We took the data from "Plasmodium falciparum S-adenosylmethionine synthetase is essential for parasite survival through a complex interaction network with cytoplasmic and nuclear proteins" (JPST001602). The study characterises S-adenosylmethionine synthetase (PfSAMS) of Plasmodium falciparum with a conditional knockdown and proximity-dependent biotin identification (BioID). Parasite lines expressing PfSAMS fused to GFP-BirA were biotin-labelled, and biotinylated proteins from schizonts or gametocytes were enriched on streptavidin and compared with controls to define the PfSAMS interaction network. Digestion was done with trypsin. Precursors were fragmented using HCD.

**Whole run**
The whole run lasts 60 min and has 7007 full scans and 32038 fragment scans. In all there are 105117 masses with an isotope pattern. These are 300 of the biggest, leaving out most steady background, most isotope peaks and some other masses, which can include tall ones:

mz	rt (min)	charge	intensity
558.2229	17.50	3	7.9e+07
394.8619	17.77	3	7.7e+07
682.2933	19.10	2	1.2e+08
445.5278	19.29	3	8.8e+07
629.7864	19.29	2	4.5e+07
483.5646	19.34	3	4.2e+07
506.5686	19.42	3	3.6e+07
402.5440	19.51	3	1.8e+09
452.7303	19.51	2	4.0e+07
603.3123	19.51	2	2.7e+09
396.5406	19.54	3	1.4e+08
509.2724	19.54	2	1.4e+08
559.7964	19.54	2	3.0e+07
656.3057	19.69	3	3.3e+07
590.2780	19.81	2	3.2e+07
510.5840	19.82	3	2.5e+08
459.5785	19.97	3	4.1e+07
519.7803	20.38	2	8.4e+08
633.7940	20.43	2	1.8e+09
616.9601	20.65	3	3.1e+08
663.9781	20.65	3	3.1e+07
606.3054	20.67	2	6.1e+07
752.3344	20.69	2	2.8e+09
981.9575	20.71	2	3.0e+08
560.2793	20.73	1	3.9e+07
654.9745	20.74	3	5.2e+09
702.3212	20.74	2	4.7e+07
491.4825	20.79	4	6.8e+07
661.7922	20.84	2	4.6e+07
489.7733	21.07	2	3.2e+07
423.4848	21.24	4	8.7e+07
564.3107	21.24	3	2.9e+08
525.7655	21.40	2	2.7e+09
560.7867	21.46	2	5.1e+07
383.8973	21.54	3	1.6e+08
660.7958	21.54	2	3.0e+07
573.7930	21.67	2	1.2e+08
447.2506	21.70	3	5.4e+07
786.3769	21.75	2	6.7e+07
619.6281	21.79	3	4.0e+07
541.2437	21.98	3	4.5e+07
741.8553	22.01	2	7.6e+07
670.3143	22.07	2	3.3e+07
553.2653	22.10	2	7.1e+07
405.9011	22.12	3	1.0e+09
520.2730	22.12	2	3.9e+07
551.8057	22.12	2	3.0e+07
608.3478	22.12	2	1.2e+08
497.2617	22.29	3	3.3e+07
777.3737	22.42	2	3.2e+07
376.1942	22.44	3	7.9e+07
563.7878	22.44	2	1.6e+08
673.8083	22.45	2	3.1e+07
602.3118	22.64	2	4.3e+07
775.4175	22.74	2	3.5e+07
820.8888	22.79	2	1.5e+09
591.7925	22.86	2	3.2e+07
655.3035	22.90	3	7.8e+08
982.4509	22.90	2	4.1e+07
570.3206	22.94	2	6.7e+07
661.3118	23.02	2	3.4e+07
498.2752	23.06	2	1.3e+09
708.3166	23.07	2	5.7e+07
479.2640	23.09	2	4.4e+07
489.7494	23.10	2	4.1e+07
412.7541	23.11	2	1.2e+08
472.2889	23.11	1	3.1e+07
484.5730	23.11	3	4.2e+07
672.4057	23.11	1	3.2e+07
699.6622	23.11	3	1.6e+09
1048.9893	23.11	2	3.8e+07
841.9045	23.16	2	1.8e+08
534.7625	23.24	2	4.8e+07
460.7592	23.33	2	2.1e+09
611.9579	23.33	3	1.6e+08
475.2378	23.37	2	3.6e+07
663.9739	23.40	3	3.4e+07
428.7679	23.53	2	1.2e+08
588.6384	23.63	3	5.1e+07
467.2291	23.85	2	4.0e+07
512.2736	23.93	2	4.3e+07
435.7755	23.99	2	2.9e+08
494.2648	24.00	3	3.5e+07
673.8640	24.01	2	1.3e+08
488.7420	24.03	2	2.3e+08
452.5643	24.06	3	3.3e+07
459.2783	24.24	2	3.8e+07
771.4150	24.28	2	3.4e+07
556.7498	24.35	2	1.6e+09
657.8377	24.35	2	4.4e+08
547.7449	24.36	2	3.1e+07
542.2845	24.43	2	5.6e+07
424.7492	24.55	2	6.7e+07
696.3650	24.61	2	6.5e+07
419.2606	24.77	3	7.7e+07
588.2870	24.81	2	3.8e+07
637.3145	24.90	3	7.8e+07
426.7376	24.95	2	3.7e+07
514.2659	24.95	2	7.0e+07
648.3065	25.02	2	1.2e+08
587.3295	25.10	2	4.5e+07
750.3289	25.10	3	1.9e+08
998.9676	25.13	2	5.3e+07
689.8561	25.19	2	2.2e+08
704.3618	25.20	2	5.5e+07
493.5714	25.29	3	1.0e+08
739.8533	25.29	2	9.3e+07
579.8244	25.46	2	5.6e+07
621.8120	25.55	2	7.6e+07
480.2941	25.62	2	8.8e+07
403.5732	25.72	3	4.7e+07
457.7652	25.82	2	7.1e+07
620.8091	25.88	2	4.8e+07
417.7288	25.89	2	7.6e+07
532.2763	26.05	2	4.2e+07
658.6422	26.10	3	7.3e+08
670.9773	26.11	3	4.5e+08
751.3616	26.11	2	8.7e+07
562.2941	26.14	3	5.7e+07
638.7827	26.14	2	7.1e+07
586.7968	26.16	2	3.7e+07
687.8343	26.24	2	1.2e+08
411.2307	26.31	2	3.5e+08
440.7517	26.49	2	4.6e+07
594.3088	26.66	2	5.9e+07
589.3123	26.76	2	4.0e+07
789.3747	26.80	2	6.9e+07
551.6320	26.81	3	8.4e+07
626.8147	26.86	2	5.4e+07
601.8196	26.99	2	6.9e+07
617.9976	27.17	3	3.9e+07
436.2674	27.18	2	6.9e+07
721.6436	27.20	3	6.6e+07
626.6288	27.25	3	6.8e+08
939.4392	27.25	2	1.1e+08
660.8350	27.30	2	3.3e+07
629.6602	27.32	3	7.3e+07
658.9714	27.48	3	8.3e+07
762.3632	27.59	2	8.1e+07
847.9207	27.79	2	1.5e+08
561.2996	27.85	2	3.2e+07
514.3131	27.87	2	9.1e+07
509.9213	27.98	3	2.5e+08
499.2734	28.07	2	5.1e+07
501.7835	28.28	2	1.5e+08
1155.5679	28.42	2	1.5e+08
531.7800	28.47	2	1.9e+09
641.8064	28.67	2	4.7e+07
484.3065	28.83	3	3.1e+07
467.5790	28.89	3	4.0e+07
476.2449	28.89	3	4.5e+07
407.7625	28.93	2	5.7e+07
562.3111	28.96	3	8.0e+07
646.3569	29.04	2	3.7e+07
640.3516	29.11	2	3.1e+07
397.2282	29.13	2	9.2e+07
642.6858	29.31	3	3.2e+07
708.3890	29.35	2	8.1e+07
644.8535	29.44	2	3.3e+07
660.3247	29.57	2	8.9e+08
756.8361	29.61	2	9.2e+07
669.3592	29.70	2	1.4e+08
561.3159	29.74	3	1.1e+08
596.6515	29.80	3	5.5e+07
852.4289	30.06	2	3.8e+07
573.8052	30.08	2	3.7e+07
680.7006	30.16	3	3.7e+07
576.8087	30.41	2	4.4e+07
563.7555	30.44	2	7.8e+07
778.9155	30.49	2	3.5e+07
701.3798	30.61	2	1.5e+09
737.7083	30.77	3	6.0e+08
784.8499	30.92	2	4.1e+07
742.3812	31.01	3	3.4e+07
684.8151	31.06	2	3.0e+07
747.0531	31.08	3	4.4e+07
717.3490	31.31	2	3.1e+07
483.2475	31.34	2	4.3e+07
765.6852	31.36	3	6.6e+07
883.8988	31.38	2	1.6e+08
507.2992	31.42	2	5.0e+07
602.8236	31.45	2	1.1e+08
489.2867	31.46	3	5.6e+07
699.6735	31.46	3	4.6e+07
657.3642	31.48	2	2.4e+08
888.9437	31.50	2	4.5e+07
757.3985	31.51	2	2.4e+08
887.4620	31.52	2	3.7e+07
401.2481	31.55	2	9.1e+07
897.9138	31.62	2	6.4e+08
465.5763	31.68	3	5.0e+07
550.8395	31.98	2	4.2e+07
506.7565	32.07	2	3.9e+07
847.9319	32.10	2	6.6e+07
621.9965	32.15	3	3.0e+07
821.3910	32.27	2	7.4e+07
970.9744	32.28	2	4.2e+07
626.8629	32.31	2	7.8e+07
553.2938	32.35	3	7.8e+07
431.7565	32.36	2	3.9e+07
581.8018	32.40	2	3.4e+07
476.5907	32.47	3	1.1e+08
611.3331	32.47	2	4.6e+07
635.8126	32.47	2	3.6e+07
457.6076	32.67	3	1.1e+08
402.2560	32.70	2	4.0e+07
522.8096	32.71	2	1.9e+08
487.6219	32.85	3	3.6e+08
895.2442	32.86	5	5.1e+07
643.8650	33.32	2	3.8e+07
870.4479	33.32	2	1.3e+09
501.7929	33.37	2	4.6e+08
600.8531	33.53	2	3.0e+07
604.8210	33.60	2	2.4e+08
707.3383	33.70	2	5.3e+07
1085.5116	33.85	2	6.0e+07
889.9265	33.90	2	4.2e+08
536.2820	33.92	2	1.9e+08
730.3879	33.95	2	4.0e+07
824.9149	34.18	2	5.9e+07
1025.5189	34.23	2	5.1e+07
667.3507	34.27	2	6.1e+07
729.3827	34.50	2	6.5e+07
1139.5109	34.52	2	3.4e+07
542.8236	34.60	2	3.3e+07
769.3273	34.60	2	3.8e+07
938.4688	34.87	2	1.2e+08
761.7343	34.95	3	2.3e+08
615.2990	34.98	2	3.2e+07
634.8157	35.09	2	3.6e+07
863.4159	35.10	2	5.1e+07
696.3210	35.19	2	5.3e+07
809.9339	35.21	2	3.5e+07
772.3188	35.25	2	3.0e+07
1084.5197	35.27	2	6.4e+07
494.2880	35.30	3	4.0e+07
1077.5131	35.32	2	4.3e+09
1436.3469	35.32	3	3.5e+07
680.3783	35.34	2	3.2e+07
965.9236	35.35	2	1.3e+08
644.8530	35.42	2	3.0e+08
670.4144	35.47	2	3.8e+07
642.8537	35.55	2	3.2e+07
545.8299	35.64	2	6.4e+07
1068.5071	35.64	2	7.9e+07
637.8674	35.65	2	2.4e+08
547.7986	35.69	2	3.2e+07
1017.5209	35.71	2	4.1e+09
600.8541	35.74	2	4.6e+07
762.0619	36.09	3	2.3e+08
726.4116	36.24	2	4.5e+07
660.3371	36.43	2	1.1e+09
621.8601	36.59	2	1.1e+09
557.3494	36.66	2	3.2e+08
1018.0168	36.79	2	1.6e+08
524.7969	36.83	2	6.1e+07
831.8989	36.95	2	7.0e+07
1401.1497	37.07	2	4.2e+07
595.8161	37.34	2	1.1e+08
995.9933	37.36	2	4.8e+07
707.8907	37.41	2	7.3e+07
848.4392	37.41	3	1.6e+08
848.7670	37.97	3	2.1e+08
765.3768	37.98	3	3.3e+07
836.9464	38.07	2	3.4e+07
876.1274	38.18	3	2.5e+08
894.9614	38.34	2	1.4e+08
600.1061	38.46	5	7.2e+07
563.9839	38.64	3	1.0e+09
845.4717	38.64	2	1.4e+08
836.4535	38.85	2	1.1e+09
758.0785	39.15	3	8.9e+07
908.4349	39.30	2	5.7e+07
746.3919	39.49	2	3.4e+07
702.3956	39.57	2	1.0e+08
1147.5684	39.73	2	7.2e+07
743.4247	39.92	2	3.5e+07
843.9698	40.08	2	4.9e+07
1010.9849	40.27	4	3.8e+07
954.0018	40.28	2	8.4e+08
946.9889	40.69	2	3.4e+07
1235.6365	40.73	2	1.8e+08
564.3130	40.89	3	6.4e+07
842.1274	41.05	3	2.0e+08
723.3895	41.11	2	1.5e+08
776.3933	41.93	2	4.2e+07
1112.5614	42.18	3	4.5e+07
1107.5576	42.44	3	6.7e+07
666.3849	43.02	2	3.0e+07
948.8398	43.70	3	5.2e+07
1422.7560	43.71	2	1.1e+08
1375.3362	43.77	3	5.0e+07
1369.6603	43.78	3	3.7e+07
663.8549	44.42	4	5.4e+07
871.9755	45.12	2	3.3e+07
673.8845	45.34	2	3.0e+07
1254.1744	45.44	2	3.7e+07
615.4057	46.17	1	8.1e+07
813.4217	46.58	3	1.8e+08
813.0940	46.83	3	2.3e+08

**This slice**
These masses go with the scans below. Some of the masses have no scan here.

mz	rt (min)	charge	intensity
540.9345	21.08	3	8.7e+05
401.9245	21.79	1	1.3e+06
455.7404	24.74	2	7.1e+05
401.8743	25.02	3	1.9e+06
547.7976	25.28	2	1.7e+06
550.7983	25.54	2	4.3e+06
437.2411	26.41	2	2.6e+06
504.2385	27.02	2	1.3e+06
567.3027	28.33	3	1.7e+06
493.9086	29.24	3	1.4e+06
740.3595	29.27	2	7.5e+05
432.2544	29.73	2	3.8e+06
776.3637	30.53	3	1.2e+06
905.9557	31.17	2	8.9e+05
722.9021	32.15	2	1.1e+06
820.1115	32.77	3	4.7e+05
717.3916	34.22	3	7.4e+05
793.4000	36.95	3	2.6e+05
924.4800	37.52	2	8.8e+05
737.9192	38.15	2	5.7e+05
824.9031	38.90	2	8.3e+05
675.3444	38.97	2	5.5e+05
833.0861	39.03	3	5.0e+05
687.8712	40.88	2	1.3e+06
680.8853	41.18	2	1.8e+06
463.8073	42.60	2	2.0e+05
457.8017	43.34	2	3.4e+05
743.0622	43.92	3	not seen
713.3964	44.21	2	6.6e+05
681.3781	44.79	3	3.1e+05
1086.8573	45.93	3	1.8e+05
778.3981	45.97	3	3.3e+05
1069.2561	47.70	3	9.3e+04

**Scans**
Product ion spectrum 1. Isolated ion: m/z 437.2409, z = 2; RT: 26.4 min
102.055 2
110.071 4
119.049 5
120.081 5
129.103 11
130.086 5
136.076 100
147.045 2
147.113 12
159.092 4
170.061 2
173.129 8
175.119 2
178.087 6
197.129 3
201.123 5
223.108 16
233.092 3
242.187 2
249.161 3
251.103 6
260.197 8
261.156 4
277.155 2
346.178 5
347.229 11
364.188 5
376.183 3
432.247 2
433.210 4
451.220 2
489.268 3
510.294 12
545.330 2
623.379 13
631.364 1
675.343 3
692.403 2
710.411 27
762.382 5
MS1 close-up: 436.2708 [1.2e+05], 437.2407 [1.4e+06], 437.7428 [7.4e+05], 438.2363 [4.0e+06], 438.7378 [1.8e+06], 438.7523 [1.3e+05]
Leading candidate: YSLYSLK (confidence 0.99)
Labelled peaks:
136.076	imm Y
710.411	y6
223.108	a2
623.379	y5
147.113	y1
510.294	y4
129.103	y1-H2O
347.229	y3
173.129	int(SL-CO)
260.197	y2
251.103	b2
201.123	int(SL)
346.178	b3-H2O
364.188	b3
130.086	y1-NH3
249.161	int(LY-CO)
233.092	b2-H2O
277.155	int(LY)
451.220	int(SLYS)
242.187	y2-H2O
692.403	y6-H2O

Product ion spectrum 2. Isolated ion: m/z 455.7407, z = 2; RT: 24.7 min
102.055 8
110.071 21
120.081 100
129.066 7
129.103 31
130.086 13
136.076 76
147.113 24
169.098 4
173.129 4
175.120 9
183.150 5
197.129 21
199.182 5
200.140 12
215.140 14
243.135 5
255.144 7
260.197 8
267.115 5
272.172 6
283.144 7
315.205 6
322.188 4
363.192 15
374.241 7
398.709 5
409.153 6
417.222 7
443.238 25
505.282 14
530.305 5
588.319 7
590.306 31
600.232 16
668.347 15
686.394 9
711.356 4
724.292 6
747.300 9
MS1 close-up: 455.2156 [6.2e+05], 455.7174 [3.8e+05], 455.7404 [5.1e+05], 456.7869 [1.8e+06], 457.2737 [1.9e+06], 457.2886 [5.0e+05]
Leading candidate: EIYMNIK (confidence 0.90)
Labelled peaks:
136.076	imm Y
129.103	y1-H2O
147.113	y1
668.347	y5
215.140	a2
505.282	y4
130.086	y1-NH3
260.197	y2
102.055	a1
374.241	y3
409.153	int(YMN)
243.135	b2

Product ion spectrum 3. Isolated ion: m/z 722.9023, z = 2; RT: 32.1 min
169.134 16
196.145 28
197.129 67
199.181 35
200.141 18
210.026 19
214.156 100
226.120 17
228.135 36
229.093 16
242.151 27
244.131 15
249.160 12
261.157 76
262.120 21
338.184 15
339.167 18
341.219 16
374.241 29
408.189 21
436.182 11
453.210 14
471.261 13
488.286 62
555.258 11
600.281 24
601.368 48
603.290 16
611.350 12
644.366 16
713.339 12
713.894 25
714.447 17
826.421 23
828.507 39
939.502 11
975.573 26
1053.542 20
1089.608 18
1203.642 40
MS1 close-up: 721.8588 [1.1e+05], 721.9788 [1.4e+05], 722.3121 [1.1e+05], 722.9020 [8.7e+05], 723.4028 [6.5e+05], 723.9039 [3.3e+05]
Leading candidate: QINNFNIININK (confidence 0.99)
Labelled peaks:
214.156	a2
261.157	y2
488.286	y4
601.368	y5
1203.642	y10
828.507	y7
228.135	int(IN)
374.241	y3
242.151	b2
975.573	y8
713.894	precursor-H2O++
600.281	b5-NH3
826.421	b7-H2O
262.120	int(NF)
1053.542	b9-H2O
1089.608	y9
200.141	int(IN-CO)
339.167	b3-NH3
714.447	y6
229.093	int(NN)
341.219	int(NII)
338.184	b3-H2O
244.131	y2-NH3
453.210	b4-NH3
471.261	y4-NH3
713.339	b6-H2O
939.502	b8-H2O

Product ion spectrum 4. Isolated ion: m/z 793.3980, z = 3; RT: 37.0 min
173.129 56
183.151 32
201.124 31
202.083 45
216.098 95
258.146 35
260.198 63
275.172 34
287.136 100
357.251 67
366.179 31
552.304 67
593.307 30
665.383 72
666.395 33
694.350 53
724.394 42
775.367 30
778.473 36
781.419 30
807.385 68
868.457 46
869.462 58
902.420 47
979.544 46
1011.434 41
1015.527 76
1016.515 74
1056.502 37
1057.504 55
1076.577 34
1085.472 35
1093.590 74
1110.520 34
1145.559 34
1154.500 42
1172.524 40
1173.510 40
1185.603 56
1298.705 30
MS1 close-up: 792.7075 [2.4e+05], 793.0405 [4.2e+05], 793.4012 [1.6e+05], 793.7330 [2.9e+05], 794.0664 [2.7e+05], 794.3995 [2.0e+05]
Leading candidate: VDNPHMIYDSLNSNILYEIK (confidence 0.90)
Labelled peaks:
1093.590	y9
1016.515	y17-H2O++
665.383	y5
807.385	b7
552.304	y4
260.198	y2
979.544	y8
1154.500	b10-H2O
778.473	y6
1085.472	b9

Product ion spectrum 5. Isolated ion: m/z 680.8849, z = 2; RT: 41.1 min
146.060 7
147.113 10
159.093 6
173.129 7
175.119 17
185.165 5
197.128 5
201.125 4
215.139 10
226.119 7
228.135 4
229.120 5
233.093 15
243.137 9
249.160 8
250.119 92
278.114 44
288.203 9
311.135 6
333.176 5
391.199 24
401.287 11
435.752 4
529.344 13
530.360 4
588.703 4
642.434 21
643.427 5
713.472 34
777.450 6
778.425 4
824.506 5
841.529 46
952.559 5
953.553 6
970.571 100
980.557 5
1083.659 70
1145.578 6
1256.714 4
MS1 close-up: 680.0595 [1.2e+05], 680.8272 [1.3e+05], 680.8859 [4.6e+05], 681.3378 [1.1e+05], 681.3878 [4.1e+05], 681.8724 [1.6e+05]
Leading candidate: NYIEQAIQLLR (confidence 0.99)
Labelled peaks:
970.571	y8
250.119	a2
1083.659	y9
841.529	y7
278.114	b2
713.472	y6
391.199	b3
642.434	y5
175.119	y1
529.344	y4
401.287	y3
215.139	int(IE-CO)
243.137	int(IE)
288.203	y2
953.553	y8-NH3
824.506	y7-NH3
952.559	y8-H2O

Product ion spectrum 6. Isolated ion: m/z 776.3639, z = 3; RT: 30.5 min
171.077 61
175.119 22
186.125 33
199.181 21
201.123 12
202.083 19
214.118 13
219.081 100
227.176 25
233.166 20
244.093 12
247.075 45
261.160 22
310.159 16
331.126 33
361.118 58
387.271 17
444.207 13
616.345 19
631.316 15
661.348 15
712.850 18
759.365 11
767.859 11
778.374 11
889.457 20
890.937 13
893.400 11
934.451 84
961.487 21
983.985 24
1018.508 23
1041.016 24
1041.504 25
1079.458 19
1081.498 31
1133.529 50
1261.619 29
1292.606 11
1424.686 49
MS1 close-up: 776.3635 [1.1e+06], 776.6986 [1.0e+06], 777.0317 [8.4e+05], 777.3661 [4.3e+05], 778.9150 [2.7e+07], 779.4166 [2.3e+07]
Leading candidate: DMNVSNEIYKDEIC[+57.0215]NDVIR (confidence 0.99)
Labelled peaks:
219.081	a2
934.451	y15++
361.118	b3
1133.529	y9
1424.686	y11
247.075	b2
186.125	int(NV-CO)
331.126	int(SNE)
1261.619	y10
1041.016	y17++
983.985	y16++
1018.508	y8
175.119	y1
889.457	y7
616.345	y5
202.083	int(SN)
712.850	y11++
387.271	y3
631.316	y10++
890.937	y14++
214.118	int(NV)
444.207	int(SNEI)
244.093	int(NE)

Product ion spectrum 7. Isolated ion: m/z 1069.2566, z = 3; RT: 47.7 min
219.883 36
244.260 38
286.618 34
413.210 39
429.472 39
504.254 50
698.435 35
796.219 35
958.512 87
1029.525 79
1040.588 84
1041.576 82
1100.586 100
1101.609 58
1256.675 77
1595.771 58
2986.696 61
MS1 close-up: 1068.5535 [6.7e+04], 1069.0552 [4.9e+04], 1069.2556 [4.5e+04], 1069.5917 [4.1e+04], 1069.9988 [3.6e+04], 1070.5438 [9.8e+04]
Leading candidate: LPIFQVNIDPTVDVLGNLGVAAGGQVINNTR with an M+1 precursor (confidence 0.60)
Labelled peaks:
1100.586	y11
958.512	y9
1040.588	b9
1256.675	y13
504.254	y4
698.435	b6

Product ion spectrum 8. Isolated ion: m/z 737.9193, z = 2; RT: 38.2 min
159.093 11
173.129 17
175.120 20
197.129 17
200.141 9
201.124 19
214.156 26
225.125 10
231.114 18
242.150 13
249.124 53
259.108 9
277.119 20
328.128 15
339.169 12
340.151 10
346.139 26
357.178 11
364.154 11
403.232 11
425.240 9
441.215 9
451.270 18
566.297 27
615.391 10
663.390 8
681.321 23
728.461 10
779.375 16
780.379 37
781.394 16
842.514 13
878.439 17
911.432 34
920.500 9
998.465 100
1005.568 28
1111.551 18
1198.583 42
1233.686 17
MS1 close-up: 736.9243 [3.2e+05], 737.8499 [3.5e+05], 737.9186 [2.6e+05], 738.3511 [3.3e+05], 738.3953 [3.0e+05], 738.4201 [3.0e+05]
Leading candidate: QLDIYNINQLIK (confidence 0.99)
Labelled peaks:
1005.568	y8
214.156	a2
1233.686	y10
842.514	y7
242.150	b2
339.169	b3-H2O
357.178	b3
340.151	b3-NH3
225.125	b2-NH3
615.391	y5
728.461	y6

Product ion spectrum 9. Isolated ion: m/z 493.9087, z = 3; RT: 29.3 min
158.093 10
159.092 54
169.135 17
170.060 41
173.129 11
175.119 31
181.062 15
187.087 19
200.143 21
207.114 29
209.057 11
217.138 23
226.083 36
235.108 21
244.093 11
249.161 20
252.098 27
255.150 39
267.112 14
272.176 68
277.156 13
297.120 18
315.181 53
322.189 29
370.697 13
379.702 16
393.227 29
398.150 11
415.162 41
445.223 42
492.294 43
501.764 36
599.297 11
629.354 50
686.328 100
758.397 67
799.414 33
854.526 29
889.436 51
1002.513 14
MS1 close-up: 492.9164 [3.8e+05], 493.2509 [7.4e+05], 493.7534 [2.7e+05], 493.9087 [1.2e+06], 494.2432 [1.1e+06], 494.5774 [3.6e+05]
Leading candidate: ENAYLMEHVFAR (confidence 0.99)
Labelled peaks:
758.397	y6
315.181	y5++
889.436	y7
629.354	y5
492.294	y4
445.223	y7++
501.764	y8++
226.083	b2-H2O
175.119	y1
207.114	int(AY-CO)
393.227	y3
235.108	int(AY)
249.161	int(YL-CO)
297.120	b3-H2O
379.702	y6++
267.112	int(EH)
1002.513	y8
370.697	y6-H2O++
277.156	int(YL)
244.093	b2
398.150	int(MEH)
158.093	y1-NH3

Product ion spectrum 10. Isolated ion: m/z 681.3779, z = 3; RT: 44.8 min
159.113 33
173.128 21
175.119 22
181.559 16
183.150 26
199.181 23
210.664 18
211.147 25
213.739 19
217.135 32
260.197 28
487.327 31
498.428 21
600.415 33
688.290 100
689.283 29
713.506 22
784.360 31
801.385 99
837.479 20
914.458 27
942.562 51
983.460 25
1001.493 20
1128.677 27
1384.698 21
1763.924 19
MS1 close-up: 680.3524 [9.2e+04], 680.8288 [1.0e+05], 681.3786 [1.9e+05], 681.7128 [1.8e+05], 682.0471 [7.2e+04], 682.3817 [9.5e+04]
Leading candidate: KNDNTDILSVNDLINLIK (confidence 0.99)
Labelled peaks:
688.290	b6
801.385	b7
942.562	y8
600.415	y5
784.360	b7-NH3
487.327	y4
260.197	y2
914.458	b8
1128.677	y10
983.460	b9-H2O
713.506	y6
1001.493	b9

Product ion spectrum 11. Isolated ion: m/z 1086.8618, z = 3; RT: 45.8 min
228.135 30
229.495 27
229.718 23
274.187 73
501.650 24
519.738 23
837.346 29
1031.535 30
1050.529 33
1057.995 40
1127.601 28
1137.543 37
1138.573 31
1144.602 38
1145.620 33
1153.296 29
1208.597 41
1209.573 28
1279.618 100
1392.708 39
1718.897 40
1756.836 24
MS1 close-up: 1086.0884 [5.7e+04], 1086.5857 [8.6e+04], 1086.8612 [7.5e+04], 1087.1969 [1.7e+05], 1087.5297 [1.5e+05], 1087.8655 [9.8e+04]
Leading candidate: DKNDILNFAIPM[+15.9949]GC[+57.0215]NFIAASFIQSADDVR (confidence 0.90)
Labelled peaks:
1279.618	y12
274.187	y2
1208.597	y11
1057.995	y19++
1392.708	y13
1144.602	b10
1137.543	y10
1050.529	y9
1031.535	b9
228.135	int(LN)

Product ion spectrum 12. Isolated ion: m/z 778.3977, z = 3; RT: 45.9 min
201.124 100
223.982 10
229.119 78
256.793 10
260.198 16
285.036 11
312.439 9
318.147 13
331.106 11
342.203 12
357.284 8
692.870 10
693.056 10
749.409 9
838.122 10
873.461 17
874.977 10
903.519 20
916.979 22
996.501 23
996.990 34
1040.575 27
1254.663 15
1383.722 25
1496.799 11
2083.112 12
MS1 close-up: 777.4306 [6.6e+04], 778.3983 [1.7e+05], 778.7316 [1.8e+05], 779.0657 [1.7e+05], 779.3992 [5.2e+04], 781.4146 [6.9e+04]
Leading candidate: DLIC[+57.0215]STFLEDVHENISSILK (confidence 0.90)
Labelled peaks:
201.124	a2
229.119	b2
1040.575	y9
1383.722	y12
996.501	y17++
903.519	y8
260.198	y2
1254.663	y11
342.203	b3
1496.799	y13

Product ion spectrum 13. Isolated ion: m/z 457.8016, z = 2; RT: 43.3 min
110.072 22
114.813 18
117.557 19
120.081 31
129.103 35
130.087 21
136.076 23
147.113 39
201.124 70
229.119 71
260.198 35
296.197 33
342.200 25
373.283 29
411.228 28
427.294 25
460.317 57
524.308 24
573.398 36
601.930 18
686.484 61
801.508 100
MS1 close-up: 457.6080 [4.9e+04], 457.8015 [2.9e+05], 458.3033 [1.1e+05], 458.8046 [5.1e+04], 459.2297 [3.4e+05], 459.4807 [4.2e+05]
Leading candidate: IDLLSLLK (confidence 0.98)
Labelled peaks:
801.508	y7
229.119	b2
201.124	a2
686.484	y6
460.317	y4
147.113	y1
573.398	y5
260.198	y2
129.103	y1-H2O
373.283	y3
427.294	int(LLSL)
342.200	b3
524.308	b5-H2O
130.087	y1-NH3

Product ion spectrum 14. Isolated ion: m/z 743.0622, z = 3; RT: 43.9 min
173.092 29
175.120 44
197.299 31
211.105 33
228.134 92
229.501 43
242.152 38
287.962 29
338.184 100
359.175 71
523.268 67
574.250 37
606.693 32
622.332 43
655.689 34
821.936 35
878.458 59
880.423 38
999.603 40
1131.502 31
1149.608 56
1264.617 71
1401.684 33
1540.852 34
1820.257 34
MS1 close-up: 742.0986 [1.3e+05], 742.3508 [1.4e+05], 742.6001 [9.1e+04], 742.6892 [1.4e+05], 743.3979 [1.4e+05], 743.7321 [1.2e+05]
Leading candidate: INMILAGLHN[+0.9840]GVIQLWDYR (confidence 0.99)
Labelled peaks:
338.184	y2
228.134	b2
359.175	b3
1264.617	y10
878.458	y15++
1149.608	y9
175.120	y1
880.423	y6
242.152	int(IQ)
821.936	y14++
1401.684	y11
211.105	b2-NH3

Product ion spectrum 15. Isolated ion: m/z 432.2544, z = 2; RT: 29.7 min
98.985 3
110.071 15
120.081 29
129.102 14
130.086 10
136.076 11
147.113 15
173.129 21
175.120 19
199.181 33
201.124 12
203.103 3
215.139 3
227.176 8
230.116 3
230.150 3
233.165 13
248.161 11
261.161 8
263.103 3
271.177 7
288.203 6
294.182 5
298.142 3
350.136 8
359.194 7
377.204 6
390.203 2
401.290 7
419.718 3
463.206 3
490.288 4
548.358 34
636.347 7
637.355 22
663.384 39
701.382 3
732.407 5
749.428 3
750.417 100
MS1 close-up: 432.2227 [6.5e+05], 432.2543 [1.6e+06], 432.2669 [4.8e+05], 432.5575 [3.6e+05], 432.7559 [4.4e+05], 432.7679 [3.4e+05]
Leading candidate: ISDFILR (confidence 0.99)
Labelled peaks:
750.417	y6
663.384	y5
548.358	y4
199.181	int(IL-CO)
120.081	imm F
173.129	a2
175.120	y1
233.165	int(FI-CO)
201.124	b2
227.176	int(IL)
261.161	int(FI)
350.136	int(SDF)
401.290	y3
271.177	y2-NH3
288.203	y2
732.407	y6-H2O
263.103	int(DF)
298.142	b3-H2O

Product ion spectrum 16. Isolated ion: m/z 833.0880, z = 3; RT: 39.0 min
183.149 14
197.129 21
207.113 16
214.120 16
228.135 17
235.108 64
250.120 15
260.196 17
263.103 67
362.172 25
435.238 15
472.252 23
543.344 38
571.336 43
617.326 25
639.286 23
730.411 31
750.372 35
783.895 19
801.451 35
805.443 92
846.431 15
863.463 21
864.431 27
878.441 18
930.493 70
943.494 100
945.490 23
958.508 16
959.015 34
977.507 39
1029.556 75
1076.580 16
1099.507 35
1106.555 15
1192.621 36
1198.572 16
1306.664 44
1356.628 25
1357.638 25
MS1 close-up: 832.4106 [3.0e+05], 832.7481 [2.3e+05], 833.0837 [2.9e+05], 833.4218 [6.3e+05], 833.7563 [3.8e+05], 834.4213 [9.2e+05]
Leading candidate: IPSHLSDINVSNNYPFFEYLK (confidence 0.90)
Labelled peaks:
943.494	y7
977.507	b9
750.372	b7
472.252	y7++
863.463	b8
260.196	y2
1076.580	b10
1106.555	y8
846.431	y6
435.238	b4
183.149	a2

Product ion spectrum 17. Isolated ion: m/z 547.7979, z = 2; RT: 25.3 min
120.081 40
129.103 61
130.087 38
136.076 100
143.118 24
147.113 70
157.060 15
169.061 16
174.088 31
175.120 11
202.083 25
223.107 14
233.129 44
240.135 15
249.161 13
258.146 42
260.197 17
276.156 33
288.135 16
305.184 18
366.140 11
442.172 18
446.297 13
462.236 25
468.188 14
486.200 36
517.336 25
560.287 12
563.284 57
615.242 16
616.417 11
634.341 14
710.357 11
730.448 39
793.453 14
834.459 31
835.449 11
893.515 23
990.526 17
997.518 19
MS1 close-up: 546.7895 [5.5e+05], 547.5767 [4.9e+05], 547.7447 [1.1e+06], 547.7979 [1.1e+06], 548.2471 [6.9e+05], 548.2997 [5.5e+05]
Leading candidate: NSYNVASVIK (confidence 0.99)
Labelled peaks:
136.076	imm Y
147.113	y1
129.103	y1-H2O
258.146	int(VAS)
730.448	y7
130.087	y1-NH3
174.088	a2
517.336	y5
202.083	b2
893.515	y8
260.197	y2
240.135	int(VAS-H2O)
446.297	y4

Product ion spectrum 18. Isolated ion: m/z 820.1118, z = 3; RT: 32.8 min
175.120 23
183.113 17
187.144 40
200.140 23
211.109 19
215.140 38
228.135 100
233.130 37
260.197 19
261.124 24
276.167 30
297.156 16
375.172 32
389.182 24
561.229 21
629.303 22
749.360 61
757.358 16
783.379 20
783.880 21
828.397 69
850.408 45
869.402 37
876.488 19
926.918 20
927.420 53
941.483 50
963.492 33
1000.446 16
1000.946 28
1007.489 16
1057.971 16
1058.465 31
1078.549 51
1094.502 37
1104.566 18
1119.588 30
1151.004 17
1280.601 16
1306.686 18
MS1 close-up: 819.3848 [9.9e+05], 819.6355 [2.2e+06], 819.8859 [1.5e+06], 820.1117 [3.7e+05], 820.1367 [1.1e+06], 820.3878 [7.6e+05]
Leading candidate: TLLQC[+57.0215]GLKPSQIGVITPYEGQR (confidence 0.90)
Labelled peaks:
749.360	y6
850.408	y7
187.144	a2
215.140	b2
963.492	y8
1119.588	y10
175.120	y1
Likely also present: LNLSVTSPYNADFDGDEMNLHLAQSHETR (4+, m/z 819.38): b2 228.135, y2 276.167, y5 629.303, y6 757.358, y7 828.397, y8 941.483, y9 1078.549

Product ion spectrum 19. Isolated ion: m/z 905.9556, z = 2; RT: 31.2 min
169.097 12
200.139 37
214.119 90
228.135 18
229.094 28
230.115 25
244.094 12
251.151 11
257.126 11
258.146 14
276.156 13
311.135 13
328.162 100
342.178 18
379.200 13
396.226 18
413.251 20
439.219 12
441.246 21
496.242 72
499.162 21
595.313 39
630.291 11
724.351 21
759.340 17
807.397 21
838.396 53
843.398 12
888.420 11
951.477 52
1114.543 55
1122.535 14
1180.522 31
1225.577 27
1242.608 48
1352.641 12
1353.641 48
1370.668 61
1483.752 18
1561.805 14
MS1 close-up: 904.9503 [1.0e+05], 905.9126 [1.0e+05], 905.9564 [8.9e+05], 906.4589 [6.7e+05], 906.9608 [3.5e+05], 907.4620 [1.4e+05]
Leading candidate: VNNIQQYINEVGYEK (confidence 0.99)
Labelled peaks:
328.162	b3
214.119	b2
496.242	y4
1370.668	y11
1114.543	y9
838.396	y7
951.477	y8
1242.608	y10
1353.641	y11-NH3
595.313	y5
200.139	int(NI-CO)
229.094	int(NN)
1225.577	y10-NH3
441.246	b4
724.351	y6
413.251	a4
228.135	int(NI)
1483.752	y12
342.178	int(NNI)
258.146	y2-H2O
276.156	y2
311.135	b3-NH3
1352.641	y11-H2O
244.094	int(NE)
843.398	b7-NH3
439.219	y3
257.126	int(QQ)

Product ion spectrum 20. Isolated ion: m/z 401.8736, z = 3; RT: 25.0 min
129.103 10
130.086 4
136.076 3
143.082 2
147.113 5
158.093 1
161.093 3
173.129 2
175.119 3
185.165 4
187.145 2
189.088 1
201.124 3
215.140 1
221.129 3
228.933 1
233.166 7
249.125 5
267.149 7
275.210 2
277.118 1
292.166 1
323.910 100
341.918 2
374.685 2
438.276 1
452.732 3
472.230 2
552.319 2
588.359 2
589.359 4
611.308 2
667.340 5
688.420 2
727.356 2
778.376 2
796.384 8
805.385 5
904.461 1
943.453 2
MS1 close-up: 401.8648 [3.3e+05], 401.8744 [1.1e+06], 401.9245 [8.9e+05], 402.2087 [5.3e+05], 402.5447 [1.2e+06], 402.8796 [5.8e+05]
Leading candidate: LFFEDNYKK (confidence 0.99)
Labelled peaks:
129.103	y1-H2O
796.384	y6
233.166	a2
667.340	y5
147.113	y1
130.086	y1-NH3
136.076	imm Y
472.230	y7++
275.210	y2
943.453	y7
778.376	y6-H2O
552.319	y4
438.276	y3

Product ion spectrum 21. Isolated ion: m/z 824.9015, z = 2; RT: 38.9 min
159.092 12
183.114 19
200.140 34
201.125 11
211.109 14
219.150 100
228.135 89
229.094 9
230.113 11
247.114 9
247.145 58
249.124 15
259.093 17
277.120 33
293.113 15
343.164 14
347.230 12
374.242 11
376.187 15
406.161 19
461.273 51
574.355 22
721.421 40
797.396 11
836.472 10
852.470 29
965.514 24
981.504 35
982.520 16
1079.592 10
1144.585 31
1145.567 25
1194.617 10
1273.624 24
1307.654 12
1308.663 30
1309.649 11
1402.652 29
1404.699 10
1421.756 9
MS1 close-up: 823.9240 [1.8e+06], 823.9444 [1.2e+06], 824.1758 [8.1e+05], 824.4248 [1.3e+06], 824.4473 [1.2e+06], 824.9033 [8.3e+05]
Leading candidate: VFEEYEMFISNIK (confidence 0.99)
Labelled peaks:
219.150	a2
228.135	int(NI)
247.145	b2
461.273	y4
721.421	y6
981.504	y8
200.140	int(NI-CO)
277.120	int(FE)
1144.585	y9
852.470	y7
1402.652	y11
1273.624	y10
574.355	y5
406.161	int(FEE)
183.114	int(IS-H2O)
259.093	int(EE)
249.124	int(FE-CO)
293.113	int(EY)
376.187	b3
374.242	y3
201.125	int(IS)

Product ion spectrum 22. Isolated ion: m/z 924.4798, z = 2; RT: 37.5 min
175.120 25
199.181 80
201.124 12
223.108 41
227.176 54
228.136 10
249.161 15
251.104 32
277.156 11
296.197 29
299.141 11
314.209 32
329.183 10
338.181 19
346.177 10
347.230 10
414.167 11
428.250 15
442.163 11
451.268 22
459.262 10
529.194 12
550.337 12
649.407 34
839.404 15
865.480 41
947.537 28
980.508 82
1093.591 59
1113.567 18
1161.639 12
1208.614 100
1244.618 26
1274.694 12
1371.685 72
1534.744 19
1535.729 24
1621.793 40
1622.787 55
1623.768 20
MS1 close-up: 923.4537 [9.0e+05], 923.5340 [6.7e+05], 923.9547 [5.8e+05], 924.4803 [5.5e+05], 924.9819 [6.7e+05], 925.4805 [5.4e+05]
Leading candidate: LLSYYDIDTDVVIYR (confidence 0.99)
Labelled peaks:
1208.614	y10
980.508	y8
199.181	a2
1371.685	y11
1093.591	y9
1622.787	y13 iso1
227.176	b2
865.480	y7
223.108	int(SY-CO)
1621.793	y13
649.407	y5
251.104	int(SY)
314.209	b3
296.197	b3-H2O
175.120	y1
451.268	y3
338.181	y2
1534.744	y12
249.161	int(IY-CO)
550.337	y4
201.124	int(LS)
529.194	int(SYYD)
442.163	int(YYD)
277.156	int(IY)
414.167	int(SYY)
459.262	b4-H2O

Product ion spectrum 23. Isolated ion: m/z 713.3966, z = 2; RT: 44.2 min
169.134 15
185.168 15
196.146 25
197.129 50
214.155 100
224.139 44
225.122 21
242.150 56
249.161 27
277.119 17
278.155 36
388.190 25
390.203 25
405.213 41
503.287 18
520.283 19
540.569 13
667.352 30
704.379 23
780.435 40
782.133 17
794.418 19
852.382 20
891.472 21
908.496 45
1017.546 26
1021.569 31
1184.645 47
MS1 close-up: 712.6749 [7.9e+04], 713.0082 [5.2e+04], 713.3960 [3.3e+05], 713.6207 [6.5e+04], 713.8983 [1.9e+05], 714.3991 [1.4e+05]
Leading candidate: QLYIQLFEIMK (confidence 0.99)
Labelled peaks:
214.155	a2
242.150	b2
1184.645	y9
908.496	y7
224.139	b2-H2O
405.213	b3
780.435	y6
278.155	y2
667.352	y5
1017.546	b8-H2O
388.190	b3-NH3
390.203	int(LFE)
891.472	y7-NH3
225.122	b2-NH3
520.283	y4
503.287	int(LFEI)
277.119	int(FE)

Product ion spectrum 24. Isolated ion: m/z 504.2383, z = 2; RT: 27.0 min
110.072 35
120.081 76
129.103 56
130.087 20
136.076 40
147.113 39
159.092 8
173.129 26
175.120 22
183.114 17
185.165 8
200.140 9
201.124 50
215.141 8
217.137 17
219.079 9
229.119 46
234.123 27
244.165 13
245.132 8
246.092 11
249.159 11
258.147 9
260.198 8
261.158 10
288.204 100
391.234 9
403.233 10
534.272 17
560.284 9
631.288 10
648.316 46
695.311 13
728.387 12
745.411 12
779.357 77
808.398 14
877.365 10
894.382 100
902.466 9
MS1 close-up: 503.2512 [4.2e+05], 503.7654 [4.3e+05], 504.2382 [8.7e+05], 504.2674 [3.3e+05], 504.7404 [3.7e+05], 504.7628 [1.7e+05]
Leading candidate: IDMNMDLR (confidence 0.99)
Labelled peaks:
288.204	y2
894.382	y7
779.357	y6
201.124	a2
648.316	y5
229.119	b2
175.120	y1
534.272	y4
246.092	int(MN)
403.233	y3
877.365	y7-NH3
631.288	y5-NH3

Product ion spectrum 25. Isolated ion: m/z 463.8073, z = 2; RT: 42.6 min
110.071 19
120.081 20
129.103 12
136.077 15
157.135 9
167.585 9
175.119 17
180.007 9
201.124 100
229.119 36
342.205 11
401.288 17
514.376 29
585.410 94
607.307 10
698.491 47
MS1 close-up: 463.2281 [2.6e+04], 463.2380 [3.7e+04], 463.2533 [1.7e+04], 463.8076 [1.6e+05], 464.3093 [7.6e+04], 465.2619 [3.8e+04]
Leading candidate: DLIAIILR (confidence 0.99)
Labelled peaks:
201.124	a2
585.410	y5
698.491	y6
229.119	b2
514.376	y4
401.288	y3
175.119	y1
342.205	b3

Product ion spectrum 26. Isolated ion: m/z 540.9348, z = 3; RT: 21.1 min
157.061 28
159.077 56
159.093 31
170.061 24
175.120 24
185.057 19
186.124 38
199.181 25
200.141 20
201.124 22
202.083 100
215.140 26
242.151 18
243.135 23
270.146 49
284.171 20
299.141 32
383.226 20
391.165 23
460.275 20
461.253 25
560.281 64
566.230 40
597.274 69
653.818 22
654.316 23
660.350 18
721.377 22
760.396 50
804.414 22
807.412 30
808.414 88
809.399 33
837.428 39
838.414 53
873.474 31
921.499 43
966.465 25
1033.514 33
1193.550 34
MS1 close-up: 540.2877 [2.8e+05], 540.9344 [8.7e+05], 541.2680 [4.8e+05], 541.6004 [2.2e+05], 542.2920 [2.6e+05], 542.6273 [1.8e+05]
Leading candidate: SNIIC[+57.0215]C[+57.0215]INQENKK (confidence 0.99)
Labelled peaks:
202.083	b2
597.274	y9++
760.396	y6
1193.550	y9
1033.514	y8
873.474	y7
654.316	y10++ iso1
653.818	y10++
185.057	b2-NH3

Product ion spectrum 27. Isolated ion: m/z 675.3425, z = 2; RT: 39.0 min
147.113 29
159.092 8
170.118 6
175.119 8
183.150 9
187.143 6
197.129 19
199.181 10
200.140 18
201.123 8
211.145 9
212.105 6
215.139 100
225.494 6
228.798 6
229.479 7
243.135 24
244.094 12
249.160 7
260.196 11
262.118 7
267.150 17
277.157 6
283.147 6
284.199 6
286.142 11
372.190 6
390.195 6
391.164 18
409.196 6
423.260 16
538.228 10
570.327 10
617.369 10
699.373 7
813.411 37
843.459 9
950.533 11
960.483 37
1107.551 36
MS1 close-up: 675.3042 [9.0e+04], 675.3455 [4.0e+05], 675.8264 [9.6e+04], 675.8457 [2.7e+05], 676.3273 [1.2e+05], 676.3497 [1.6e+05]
Leading candidate: EIFFNEFYLK (confidence 0.99)
Labelled peaks:
215.139	a2
813.411	y6
960.483	y7
1107.551	y8
147.113	y1
243.135	b2
391.164	int(FNE)
423.260	y3
244.094	int(NE)
260.196	y2
570.327	y4
538.228	int(FFNE)
699.373	y5
262.118	int(FN)
249.160	int(YL-CO)
372.190	b3-H2O
390.195	b3
277.157	int(YL)

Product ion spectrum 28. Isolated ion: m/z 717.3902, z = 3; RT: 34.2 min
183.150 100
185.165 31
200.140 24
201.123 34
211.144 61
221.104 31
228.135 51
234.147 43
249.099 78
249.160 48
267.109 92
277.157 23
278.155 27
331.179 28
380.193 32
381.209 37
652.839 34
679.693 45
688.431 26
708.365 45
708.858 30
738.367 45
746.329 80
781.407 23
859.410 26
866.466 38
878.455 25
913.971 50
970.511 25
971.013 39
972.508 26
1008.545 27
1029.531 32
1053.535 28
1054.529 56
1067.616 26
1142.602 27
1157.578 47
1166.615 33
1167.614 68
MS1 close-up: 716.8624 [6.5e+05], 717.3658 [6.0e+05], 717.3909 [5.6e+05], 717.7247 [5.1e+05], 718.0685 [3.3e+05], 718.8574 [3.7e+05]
Leading candidate: LPLNNTQLNLYKDEIFSK (confidence 0.99)
Labelled peaks:
183.150	a2
211.144	b2
913.971	y15++
738.367	y6
679.693	y17+++
234.147	y2
971.013	y16++ iso1
866.466	y7
381.209	y3
1029.531	y8
1008.545	b9
1142.602	y9
970.511	y16++
781.407	b7

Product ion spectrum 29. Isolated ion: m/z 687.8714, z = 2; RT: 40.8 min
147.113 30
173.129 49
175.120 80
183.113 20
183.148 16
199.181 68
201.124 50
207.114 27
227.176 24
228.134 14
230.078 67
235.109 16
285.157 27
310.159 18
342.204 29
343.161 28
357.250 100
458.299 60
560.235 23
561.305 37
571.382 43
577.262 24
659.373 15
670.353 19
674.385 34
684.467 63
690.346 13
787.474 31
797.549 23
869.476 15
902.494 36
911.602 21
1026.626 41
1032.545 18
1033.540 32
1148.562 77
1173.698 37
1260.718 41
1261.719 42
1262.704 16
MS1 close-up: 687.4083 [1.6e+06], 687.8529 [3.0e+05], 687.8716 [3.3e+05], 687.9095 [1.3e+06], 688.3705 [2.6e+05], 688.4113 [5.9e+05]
Leading candidate: LLDMDLLGEISR (confidence 0.99)
Labelled peaks:
175.120	y1
1148.562	y10
199.181	a2
561.305	y5
902.494	y8
674.385	y6
1033.540	y9
787.474	y7
342.204	b3
227.176	b2
Likely also present: ISFDNLIITPIK (2+, m/z 687.41): y1 147.113, b2 201.124, y3 357.250, y4 458.299, y5 571.382, b5 577.262, y6 684.467, b6 690.346, y7 797.549, y8 911.602, y9 1026.626, y10 1173.698, y11 1260.718

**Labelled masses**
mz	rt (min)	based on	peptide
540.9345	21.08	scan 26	SNIIC[+57.0215]C[+57.0215]INQENKK
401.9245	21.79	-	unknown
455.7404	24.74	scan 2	EIYMNIK
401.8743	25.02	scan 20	LFFEDNYKK
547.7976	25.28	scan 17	NSYNVASVIK
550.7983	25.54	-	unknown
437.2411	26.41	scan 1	YSLYSLK
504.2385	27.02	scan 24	IDMNMDLR
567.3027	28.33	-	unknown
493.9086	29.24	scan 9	ENAYLMEHVFAR
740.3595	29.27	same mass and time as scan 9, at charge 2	ENAYLMEHVFAR
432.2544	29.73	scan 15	ISDFILR
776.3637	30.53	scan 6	DMNVSNEIYKDEIC[+57.0215]NDVIR
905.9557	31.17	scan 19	VNNIQQYINEVGYEK
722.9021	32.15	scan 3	QINNFNIININK
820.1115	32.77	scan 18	TLLQC[+57.0215]GLKPSQIGVITPYEGQR
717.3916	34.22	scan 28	LPLNNTQLNLYKDEIFSK
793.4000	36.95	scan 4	VDNPHMIYDSLNSNILYEIK
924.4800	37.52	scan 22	LLSYYDIDTDVVIYR
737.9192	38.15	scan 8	QLDIYNINQLIK
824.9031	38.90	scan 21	VFEEYEMFISNIK
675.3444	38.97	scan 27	EIFFNEFYLK
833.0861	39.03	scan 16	IPSHLSDINVSNNYPFFEYLK
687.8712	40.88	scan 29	LLDMDLLGEISR
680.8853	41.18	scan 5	NYIEQAIQLLR
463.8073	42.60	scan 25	DLIAIILR
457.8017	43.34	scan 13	IDLLSLLK
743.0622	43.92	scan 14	INMILAGLHN[+0.9840]GVIQLWDYR
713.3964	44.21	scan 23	QLYIQLFEIMK
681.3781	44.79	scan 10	KNDNTDILSVNDLINLIK
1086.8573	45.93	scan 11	DKNDILNFAIPM[+15.9949]GC[+57.0215]NFIAASFIQSADDVR
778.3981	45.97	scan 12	DLIC[+57.0215]STFLEDVHENISSILK
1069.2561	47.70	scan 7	LPIFQVNIDPTVDVLGNLGVAAGGQVINNTR with an M+1 precursor (uncertain)